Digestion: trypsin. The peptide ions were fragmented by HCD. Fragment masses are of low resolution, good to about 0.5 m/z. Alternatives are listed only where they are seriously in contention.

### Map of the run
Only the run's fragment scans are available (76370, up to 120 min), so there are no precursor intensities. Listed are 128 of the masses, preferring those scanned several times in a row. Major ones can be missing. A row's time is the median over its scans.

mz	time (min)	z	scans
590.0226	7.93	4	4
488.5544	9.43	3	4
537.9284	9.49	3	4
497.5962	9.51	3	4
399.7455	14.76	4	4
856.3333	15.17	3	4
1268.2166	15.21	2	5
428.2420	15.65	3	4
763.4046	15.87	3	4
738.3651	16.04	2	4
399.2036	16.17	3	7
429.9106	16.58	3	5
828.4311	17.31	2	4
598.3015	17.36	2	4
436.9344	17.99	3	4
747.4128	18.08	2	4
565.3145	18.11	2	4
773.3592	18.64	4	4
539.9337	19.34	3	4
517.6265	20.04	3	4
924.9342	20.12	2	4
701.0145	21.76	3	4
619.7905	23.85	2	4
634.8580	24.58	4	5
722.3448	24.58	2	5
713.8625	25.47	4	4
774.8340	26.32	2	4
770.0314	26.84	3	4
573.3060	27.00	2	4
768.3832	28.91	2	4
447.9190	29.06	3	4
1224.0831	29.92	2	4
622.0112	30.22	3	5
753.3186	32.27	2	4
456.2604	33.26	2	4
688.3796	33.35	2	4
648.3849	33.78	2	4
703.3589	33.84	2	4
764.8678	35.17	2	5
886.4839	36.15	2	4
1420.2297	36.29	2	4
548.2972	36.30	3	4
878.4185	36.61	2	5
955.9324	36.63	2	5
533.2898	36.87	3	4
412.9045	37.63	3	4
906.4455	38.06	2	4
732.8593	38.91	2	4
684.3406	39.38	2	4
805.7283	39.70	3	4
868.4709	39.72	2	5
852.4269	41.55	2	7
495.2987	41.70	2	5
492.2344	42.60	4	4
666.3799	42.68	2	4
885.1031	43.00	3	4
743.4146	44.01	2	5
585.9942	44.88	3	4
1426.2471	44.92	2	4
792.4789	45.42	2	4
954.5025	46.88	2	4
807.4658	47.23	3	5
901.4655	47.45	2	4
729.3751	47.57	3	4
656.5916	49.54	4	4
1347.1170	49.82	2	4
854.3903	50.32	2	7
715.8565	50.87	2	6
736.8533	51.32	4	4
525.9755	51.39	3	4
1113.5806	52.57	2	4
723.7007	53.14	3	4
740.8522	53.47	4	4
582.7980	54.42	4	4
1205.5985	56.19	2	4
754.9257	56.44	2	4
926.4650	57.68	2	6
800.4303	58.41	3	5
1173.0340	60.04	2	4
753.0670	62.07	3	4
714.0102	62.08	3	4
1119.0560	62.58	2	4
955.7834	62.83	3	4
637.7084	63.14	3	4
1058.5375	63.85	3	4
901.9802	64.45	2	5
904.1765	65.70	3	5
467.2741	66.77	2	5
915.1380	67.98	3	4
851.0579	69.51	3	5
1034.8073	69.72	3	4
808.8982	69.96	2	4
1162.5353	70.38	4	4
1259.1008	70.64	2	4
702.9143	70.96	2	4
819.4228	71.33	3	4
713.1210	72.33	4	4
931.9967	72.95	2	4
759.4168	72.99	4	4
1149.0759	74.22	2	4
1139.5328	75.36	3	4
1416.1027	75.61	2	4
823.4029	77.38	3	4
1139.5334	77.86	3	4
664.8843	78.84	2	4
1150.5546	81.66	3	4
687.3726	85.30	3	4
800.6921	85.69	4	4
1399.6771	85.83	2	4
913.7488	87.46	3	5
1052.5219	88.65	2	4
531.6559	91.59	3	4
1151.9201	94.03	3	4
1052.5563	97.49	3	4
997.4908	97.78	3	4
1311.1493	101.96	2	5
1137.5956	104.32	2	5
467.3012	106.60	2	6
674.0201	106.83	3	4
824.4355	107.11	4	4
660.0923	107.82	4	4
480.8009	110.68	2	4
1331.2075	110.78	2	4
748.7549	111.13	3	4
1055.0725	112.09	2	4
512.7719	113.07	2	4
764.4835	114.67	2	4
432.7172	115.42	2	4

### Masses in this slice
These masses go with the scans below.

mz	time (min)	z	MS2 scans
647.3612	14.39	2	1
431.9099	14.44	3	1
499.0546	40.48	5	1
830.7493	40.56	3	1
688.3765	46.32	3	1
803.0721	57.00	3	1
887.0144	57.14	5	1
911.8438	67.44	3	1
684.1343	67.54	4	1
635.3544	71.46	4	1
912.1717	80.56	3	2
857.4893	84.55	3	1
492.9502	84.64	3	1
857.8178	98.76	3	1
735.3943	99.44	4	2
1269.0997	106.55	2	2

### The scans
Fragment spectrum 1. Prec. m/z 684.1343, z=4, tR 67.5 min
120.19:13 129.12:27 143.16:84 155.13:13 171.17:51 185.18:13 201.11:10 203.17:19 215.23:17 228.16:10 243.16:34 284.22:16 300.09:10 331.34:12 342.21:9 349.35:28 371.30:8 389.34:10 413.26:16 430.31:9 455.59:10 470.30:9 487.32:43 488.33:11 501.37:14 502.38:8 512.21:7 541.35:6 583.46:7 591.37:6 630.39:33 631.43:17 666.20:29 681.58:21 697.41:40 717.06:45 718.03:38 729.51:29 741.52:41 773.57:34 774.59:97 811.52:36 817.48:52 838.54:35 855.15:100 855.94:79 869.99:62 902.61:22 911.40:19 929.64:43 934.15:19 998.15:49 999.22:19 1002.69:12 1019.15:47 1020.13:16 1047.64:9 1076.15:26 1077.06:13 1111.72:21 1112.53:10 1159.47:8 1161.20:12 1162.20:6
Likeliest peptide: AVLEVAGVHNVLAK[Acetyl]AYGSTNPINVVR, uncertain
Ion assignments: 143.16 a2, 171.17 b2, 284.22 b3, 349.35 y6^2, 413.26 b4, 470.30 y4-NH3, 487.32 y4, 488.33 y4 M+1, 512.21 b5, 697.41 y6, 741.52 y21^3, 774.59 y22^3, 811.52 y7, 817.48 y23^3, 855.15 y24^3, 902.61 b18-H2O^2, 911.40 b18^2, 929.64 y17^2, 998.15 y18^2, 1019.15 b20^2, 1047.64 y19^2, 1076.15 y20^2, 1111.72 y21^2, 1161.20 y22^2

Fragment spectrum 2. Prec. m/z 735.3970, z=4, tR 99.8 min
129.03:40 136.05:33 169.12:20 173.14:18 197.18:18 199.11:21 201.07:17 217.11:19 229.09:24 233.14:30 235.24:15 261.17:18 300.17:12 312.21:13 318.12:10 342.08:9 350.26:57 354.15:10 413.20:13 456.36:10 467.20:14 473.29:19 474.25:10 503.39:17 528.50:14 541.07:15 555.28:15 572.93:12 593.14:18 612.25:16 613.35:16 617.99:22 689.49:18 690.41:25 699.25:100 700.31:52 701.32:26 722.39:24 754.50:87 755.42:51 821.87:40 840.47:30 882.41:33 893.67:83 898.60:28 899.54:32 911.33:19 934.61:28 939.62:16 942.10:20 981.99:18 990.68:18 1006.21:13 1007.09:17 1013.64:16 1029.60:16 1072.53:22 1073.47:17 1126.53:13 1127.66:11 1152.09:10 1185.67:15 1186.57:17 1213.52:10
Likeliest peptide: TDHILFIASGAFQIAKPSDLIPELQGR[Deamidated], outside chance or TDHILFIASGAFQIAKPSDLIPELQ[Deamidated]GR, outside chance or TDHILFIASGAFQ[Deamidated]IAKPSDLIPELQGR, outside chance or TDHILFIASGAFQIAKPSDLIPELQGR picked at isotope +1, outside chance
Ion assignments (best match): 199.11 b2-H2O, 217.11 b2, 233.14 y2, 354.15 b3, 456.36 b8^2 or y4-H2O, 467.20 b4, 528.50 b10^2, 840.47 b7, 911.33 b8, 1007.09 b19^2, 1126.53 b11, 1127.66 b11 M+1

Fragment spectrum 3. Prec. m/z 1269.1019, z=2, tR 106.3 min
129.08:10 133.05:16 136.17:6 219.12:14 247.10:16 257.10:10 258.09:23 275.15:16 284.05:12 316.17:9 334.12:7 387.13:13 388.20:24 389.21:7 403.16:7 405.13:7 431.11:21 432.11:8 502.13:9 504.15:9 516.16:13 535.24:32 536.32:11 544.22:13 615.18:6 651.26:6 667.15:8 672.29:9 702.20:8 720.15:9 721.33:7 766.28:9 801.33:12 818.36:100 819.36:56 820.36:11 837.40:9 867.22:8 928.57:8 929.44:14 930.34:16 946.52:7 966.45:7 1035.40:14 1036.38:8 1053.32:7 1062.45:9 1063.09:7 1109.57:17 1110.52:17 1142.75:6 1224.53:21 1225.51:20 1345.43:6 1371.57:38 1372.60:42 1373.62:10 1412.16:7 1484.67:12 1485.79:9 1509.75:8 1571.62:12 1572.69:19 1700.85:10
Likeliest peptide: VFSSTEDAESIFDYQPWFIQK, secure
Ion assignments: 129.08 y1-H2O, 136.17 Y immonium, 219.12 a2, 247.10 b2, 257.10 y2-H2O, 258.09 y2-NH3, 275.15 y2, 316.17 b3-H2O, 334.12 b3, 388.20 y3, 389.21 y3 M+1, 403.16 b4-H2O, 504.15 b5-H2O, 535.24 y4, 536.32 y4 M+1, 651.26 b6, 721.33 y5, 766.28 b7, 801.33 y6-NH3, 818.36 y6, 819.36 y6 M+1, 837.40 b8, 928.57 y7-H2O, 929.44 y7-NH3, 946.52 y7, 966.45 b9, 1035.40 b10-H2O, 1036.38 b10-H2O M+1, 1053.32 b10, 1109.57 y8, 1224.53 y9, 1225.51 y9 M+1, 1371.57 y10, 1484.67 y11, 1485.79 y11 M+1, 1571.62 y12, 1700.85 y13

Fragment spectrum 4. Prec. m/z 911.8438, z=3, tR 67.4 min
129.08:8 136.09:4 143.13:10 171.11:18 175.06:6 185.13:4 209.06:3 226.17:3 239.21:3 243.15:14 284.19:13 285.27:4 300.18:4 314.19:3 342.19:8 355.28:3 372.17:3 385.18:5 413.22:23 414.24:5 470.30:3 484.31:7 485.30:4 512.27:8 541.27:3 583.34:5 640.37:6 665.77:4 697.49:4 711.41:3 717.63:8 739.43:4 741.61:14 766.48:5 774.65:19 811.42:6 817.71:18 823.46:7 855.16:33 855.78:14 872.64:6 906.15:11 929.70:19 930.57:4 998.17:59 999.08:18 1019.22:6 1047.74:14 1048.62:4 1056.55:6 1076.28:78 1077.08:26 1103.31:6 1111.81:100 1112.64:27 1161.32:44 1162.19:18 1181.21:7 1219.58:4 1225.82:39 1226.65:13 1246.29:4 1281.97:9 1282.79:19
Likeliest peptide: no confident match

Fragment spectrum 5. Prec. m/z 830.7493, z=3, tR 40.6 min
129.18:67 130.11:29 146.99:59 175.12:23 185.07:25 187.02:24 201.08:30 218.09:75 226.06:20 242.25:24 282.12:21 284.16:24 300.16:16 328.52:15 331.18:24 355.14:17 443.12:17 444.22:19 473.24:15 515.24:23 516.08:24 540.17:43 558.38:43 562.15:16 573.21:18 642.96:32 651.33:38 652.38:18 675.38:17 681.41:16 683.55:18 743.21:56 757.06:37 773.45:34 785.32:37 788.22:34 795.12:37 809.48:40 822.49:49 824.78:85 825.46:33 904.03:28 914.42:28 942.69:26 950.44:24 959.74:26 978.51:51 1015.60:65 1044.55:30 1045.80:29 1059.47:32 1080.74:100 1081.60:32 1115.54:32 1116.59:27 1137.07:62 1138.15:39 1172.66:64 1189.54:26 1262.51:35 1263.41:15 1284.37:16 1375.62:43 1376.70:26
Likeliest peptide: WRVEIMSASEGEHGGYKEIIAK, secure
Ion assignments: 146.99 y1, 218.09 y2, 331.18 y3, 444.22 y4, 558.38 y10^2, 573.21 y5, 651.33 y12^2, 757.06 b13^2, 785.32 b14^2, 795.12 y15^2, 824.78 p-H2O^3, 904.03 y17^2, 950.44 b17-H2O^2, 959.74 b17^2, 978.51 y9, 1080.74 b19^2, 1115.54 y10, 1116.59 y10 M+1, 1137.07 b20^2, 1172.66 b21^2, 1189.54 b10, 1375.62 b12, 1376.70 b12 M+1

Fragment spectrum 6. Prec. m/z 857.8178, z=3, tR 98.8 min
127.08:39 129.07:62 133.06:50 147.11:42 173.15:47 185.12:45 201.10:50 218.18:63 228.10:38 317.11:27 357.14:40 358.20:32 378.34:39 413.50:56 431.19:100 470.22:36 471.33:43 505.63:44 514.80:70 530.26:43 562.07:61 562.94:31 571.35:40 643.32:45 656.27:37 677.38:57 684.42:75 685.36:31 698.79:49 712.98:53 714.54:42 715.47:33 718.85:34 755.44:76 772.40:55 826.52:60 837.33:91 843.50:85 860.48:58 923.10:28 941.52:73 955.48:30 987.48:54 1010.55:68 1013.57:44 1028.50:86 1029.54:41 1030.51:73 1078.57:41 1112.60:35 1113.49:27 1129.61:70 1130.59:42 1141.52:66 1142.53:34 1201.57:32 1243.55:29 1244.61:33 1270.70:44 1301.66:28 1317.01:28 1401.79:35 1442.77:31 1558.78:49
Likeliest peptide: RVTITIAADSIETAVK[Carbamyl]SELVNVAK, probable
Ion assignments: 129.07 a1 or y1-H2O, 147.11 y1, 218.18 y2, 228.10 a2, 317.11 y3, 357.14 b3, 378.34 b7^2, 431.19 y4, 470.22 b4, 471.33 b9^2, 514.80 b10^2, 530.26 y5, 571.35 b5, 643.32 y6, 684.42 b6, 685.36 b6 M+1, 755.44 b7, 772.40 y7, 826.52 b8, 941.52 b9, 1010.55 b10-H2O, 1028.50 b10, 1029.54 b10 M+1, 1030.51 y9, 1129.61 y10, 1130.59 y10 M+1, 1141.52 b11, 1142.53 b11 M+1, 1270.70 b12, 1301.66 y12, 1442.77 b14

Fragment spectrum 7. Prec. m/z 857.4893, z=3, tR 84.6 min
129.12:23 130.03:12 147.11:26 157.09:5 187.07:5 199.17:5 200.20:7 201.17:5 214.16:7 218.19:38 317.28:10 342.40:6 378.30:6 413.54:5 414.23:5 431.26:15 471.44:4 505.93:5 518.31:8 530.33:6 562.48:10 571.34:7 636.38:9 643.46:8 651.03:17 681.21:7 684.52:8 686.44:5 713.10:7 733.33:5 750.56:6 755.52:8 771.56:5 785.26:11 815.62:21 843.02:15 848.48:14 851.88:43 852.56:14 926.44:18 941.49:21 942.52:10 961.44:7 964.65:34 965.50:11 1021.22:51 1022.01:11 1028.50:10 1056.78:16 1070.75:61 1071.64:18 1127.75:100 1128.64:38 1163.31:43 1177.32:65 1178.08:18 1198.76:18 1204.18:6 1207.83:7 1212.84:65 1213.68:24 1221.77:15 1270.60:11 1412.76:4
Likeliest peptide: unidentified

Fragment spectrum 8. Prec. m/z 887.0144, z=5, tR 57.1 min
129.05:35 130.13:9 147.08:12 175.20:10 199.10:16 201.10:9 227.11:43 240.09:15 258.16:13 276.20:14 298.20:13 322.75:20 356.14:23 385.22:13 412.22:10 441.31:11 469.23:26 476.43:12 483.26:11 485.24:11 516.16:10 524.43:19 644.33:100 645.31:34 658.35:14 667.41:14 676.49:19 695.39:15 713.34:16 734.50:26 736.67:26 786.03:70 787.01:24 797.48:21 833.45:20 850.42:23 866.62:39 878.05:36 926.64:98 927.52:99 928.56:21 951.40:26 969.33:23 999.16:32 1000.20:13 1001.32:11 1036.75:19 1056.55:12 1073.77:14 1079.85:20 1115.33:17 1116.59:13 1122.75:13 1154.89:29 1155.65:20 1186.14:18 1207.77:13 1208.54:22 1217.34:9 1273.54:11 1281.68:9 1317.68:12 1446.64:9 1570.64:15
Likeliest peptide: EQKTPEGQAPEEIIMDQHEEIEAVEPEASAEQVDPRDEK, secure
Ion assignments: 129.05 y1-H2O, 147.08 y1, 240.09 b2-H2O, 258.16 b2, 276.20 y2, 322.75 y5^2, 469.23 b4-H2O, 485.24 b9^2, 644.33 y5, 645.31 y5 M+1, 695.39 b6-H2O, 713.34 b6, 786.03 y14^2, 850.42 y15^2, 951.40 b9-H2O, 969.33 b9, 999.16 y26^3, 1036.75 y27^3, 1056.55 y19^2, 1079.85 y28^3, 1115.33 y9, 1122.75 y29^3, 1217.34 b21^2, 1273.54 y11, 1281.68 b22^2, 1570.64 y14

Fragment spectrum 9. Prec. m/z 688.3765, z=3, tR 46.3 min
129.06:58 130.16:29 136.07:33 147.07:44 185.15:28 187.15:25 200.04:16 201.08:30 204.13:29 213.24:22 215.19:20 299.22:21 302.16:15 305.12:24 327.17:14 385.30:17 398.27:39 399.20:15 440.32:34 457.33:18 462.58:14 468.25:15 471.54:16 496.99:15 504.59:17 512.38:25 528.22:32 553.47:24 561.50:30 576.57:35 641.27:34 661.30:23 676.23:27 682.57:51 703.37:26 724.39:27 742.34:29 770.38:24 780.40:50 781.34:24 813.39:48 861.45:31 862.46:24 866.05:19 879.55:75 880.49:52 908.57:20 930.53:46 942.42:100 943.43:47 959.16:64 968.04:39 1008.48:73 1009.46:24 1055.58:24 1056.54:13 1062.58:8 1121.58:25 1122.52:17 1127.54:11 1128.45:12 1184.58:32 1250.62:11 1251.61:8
Likeliest peptide: RIEEITAEIEVGRVYTGK, secure
Ion assignments: 129.06 a1 or y1-H2O, 136.07 Y immonium, 147.07 y1, 187.15 y2-NH3, 200.04 b3^2, 204.13 y2, 305.12 y3, 440.32 y8^2, 468.25 y4, 504.59 y9^2, 528.22 b4 or b9^2, 561.50 y10^2, 641.27 b5, 661.30 y12^2, 682.57 p-H2O^3, 724.39 b6-H2O, 742.34 b6, 780.40 y7, 781.34 y7 M+1, 813.39 b7, 861.45 y8-H2O, 879.55 y8, 880.49 y8 M+1, 930.53 b16^2, 942.42 b8, 943.43 b8 M+1, 959.16 b17^2, 1008.48 y9, 1009.46 y9 M+1, 1055.58 b9, 1056.54 b9 M+1, 1121.58 y10, 1122.52 y10 M+1, 1184.58 b10, 1250.62 y11, 1251.61 y11 M+1

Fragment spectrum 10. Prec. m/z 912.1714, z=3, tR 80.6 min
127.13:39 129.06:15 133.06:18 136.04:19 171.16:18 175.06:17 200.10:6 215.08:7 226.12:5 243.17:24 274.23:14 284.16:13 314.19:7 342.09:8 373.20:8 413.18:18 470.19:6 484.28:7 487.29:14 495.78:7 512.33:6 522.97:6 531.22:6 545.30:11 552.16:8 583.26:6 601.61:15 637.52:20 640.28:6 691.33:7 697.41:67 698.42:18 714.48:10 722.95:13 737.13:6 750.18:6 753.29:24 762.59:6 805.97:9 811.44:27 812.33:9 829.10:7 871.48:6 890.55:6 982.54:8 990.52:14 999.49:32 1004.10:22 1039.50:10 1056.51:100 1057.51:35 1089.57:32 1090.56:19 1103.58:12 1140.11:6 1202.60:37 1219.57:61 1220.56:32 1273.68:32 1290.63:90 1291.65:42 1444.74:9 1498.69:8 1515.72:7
Likeliest peptide: AVLEVAGVHNVLAK[Carbamyl]AYGSTNPINVVR, probable
Ion assignments: 136.04 Y immonium, 171.16 b2, 175.06 y1, 274.23 y2, 284.16 b3, 373.20 y3, 413.18 b4, 470.19 y4-NH3, 484.28 a5, 487.29 y4, 495.78 b10^2, 512.33 b5, 545.30 b11^2, 637.52 b13^2, 640.28 b7, 697.41 y6, 698.42 y6 M+1, 811.44 y7, 812.33 y7 M+1, 982.54 y9-NH3, 990.52 b10, 999.49 y9, 1056.51 y10, 1057.51 y10 M+1, 1089.57 b11, 1090.56 b11 M+1, 1103.58 y21-NH3^2 or y21-H2O^2, 1202.60 b12, 1219.57 y11, 1220.56 y11 M+1, 1273.68 b13, 1290.63 y12, 1291.65 y12 M+1, 1444.74 b14

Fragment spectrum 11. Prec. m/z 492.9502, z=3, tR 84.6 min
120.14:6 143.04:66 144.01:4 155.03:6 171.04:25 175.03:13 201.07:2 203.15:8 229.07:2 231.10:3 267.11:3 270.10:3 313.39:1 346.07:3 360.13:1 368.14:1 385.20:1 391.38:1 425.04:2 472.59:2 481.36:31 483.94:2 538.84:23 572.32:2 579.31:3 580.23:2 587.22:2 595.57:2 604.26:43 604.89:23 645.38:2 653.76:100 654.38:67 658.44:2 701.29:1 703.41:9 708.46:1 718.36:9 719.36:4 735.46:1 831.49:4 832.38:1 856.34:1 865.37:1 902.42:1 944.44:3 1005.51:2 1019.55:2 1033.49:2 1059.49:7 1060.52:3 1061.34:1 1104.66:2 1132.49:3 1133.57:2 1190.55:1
Likeliest peptide: AVVMDLLRQYLR, secure
Ion assignments: 143.04 a2, 171.04 b2, 175.03 y1, 201.07 b4^2, 425.04 y6^2, 481.36 y7^2, 538.84 y8^2, 579.31 y4, 604.26 y9^2, 653.76 y10^2, 703.41 y11^2, 718.36 y5-NH3, 719.36 y5-NH3 M+1, 831.49 y6-NH3, 832.38 y6-NH3 M+1, 944.44 y7-NH3, 1059.49 y8-NH3, 1060.52 y8-NH3 M+1

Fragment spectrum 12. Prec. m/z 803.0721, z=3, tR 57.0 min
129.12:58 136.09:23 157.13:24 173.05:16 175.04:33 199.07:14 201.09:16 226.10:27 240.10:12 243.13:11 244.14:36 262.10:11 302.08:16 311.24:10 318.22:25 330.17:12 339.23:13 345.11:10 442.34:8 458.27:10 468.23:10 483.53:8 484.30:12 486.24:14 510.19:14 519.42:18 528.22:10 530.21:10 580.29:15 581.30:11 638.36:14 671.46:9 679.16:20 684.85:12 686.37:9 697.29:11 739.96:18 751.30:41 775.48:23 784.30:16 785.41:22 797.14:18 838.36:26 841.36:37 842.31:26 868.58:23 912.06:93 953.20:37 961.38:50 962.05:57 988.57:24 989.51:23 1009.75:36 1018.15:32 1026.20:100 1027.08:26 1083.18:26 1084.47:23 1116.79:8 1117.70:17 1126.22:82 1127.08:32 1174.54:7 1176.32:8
Likeliest peptide: GVSLEVSQEARNWLAEKGYDR, secure
Ion assignments: 129.12 a2, 136.09 Y immonium, 157.13 b2, 175.04 y1, 226.10 b3-H2O, 244.14 b3, 339.23 b4-H2O, 458.27 a5, 468.23 b5-H2O, 486.24 b5, 510.19 y4, 638.36 y5, 739.96 y12^2, 751.30 y19^3, 784.30 y20^3, 785.41 b14^2, 797.14 p-H2O^3, 838.36 y7, 868.58 y14^2, 912.06 y15^2, 961.38 y16^2, 1026.20 y17^2, 1126.22 y19^2

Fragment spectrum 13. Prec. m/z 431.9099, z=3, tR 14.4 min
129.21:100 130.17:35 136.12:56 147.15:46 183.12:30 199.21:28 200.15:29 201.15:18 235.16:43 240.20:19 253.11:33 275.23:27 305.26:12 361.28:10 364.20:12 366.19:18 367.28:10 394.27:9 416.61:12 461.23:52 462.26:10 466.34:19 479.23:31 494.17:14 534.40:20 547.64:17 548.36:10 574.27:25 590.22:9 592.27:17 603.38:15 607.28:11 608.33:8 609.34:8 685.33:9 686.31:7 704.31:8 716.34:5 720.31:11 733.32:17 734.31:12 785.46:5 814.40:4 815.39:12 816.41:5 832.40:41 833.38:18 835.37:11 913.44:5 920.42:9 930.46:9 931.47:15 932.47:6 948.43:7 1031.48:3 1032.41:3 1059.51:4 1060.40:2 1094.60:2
Likeliest peptide: AQYVVTRDTIK, secure
Ion assignments: 136.12 Y immonium, 147.15 y1, 200.15 b2, 361.28 y3, 416.61 y7^2, 466.34 y8^2, 547.64 y9^2, 574.27 b10^2, 716.34 y6-NH3, 733.32 y6, 814.40 y7-H2O, 815.39 y7-NH3, 816.41 y7-NH3 M+1, 832.40 y7, 833.38 y7 M+1, 913.44 y8-H2O, 931.47 y8, 932.47 y8 M+1, 1094.60 y9

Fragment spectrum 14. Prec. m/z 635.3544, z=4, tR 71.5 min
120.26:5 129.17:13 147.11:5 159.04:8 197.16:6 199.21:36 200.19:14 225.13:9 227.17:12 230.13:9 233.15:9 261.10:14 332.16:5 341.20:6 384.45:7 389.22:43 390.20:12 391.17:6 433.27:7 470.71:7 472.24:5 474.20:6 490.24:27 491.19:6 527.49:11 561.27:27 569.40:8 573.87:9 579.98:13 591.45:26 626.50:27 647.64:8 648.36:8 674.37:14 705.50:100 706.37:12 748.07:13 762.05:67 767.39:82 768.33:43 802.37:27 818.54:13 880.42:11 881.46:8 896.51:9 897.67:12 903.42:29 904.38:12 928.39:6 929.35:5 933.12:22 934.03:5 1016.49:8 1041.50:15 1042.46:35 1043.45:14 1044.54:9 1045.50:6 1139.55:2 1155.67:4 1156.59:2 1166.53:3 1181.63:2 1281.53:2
Likeliest peptide: KN[Deamidated]GLRVTPADQIDIITGALAGTANK, probable or KNGLRVTPADQ[Deamidated]IDIITGALAGTANK, outside chance
The doubt is over which residue is modified.
Ion assignments (best match): 129.17 y1-H2O, 147.11 y1, 227.17 b2-NH3, 261.10 y2, 332.16 y3, 433.27 y4, 472.24 y5-H2O, 490.24 y5, 491.19 y5 M+1, 527.49 b10^2, 561.27 y6, 579.98 b16^3, 591.45 b11^2, 647.64 b12^2, 674.37 y7, 705.50 b13^2, 762.05 b14^2, 802.37 y9, 818.54 b15^2, 897.67 b17^2, 903.42 y10, 904.38 y10 M+1, 933.12 b18^2, 1016.49 y11, 1181.63 b11

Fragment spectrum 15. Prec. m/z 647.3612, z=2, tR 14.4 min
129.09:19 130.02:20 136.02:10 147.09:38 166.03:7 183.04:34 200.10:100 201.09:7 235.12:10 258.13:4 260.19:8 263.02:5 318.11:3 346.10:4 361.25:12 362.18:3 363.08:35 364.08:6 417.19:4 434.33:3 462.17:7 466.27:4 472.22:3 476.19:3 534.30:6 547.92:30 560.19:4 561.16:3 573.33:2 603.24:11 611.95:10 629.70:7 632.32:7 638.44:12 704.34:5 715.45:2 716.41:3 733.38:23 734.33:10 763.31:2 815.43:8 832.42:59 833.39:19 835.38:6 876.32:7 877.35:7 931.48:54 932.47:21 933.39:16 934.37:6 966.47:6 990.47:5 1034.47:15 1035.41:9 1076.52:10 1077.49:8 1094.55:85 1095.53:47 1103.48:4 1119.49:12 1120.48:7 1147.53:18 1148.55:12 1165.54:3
Same neutral mass as scan 13, in a different charge state and at about the same time. Recurring here: scan 13's y1, y3, y6, y7, y8, y8^2, y9 and y9^2.
Likeliest peptide: AQYVVTRDTIK, secure
Ion assignments: 129.09 y1-H2O, 130.02 y1-NH3, 136.02 Y immonium, 147.09 y1, 183.04 b2-NH3, 200.10 b2, 260.19 y2, 346.10 b3-NH3, 361.25 y3, 362.18 y3 M+1, 363.08 b3, 364.08 b3 M+1, 434.33 a4, 462.17 b4, 466.27 y8^2, 476.19 y4, 547.92 y9^2, 611.95 y10^2, 632.32 y5, 638.44 p-H2O^2, 715.45 y6-H2O, 716.41 y6-NH3, 733.38 y6, 734.33 y6 M+1, 815.43 y7-NH3, 832.42 y7, 833.39 y7 M+1, 931.48 y8, 932.47 y8 M+1, 1034.47 b9, 1035.41 b9 M+1, 1076.52 y9-H2O, 1094.55 y9, 1095.53 y9 M+1, 1147.53 b10, 1148.55 b10 M+1

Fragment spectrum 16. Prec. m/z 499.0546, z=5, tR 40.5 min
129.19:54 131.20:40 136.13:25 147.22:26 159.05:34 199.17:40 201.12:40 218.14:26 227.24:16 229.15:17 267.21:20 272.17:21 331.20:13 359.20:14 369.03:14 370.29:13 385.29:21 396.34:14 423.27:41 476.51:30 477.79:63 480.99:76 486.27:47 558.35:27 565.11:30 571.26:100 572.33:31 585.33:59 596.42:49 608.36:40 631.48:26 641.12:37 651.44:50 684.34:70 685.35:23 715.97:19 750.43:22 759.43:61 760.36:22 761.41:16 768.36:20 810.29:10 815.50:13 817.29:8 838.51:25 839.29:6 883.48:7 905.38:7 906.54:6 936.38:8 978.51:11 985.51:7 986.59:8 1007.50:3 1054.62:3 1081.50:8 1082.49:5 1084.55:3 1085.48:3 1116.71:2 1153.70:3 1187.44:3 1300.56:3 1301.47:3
Likeliest peptide: WRVEIMSASEGEHGGYKEIIAK picked at isotope +1, secure
Ion assignments: 129.19 y1-H2O, 136.13 Y immonium, 147.22 y1, 159.05 W immonium, 218.14 y2, 331.20 y3, 477.79 y13^3, 558.35 y10^2, 571.26 b4, 572.33 b4 M+1, 651.44 y12^2, 684.34 b5, 685.35 b5 M+1, 715.97 y13^2, 750.43 y14-H2O^2, 759.43 y14^2, 815.50 b6, 838.51 y16^2, 978.51 y9

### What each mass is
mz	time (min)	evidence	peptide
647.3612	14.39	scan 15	AQYVVTRDTIK
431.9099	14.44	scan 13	AQYVVTRDTIK
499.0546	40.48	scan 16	WRVEIMSASEGEHGGYKEIIAK picked at isotope +1
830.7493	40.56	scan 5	WRVEIMSASEGEHGGYKEIIAK
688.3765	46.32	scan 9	RIEEITAEIEVGRVYTGK
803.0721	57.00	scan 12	GVSLEVSQEARNWLAEKGYDR
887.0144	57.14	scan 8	EQKTPEGQAPEEIIMDQHEEIEAVEPEASAEQVDPRDEK
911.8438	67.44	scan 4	unknown
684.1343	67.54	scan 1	AVLEVAGVHNVLAK[Acetyl]AYGSTNPINVVR (only a guess)
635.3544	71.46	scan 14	KN[Deamidated]GLRVTPADQIDIITGALAGTANK (site uncertain)
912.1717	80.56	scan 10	AVLEVAGVHNVLAK[Carbamyl]AYGSTNPINVVR
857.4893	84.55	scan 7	unknown
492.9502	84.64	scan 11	AVVMDLLRQYLR
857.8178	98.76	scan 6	RVTITIAADSIETAVK[Carbamyl]SELVNVAK
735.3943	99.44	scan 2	TDHILFIASGAFQIAKPSDLIPELQGR[Deamidated] (modification uncertain)
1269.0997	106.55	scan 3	VFSSTEDAESIFDYQPWFIQK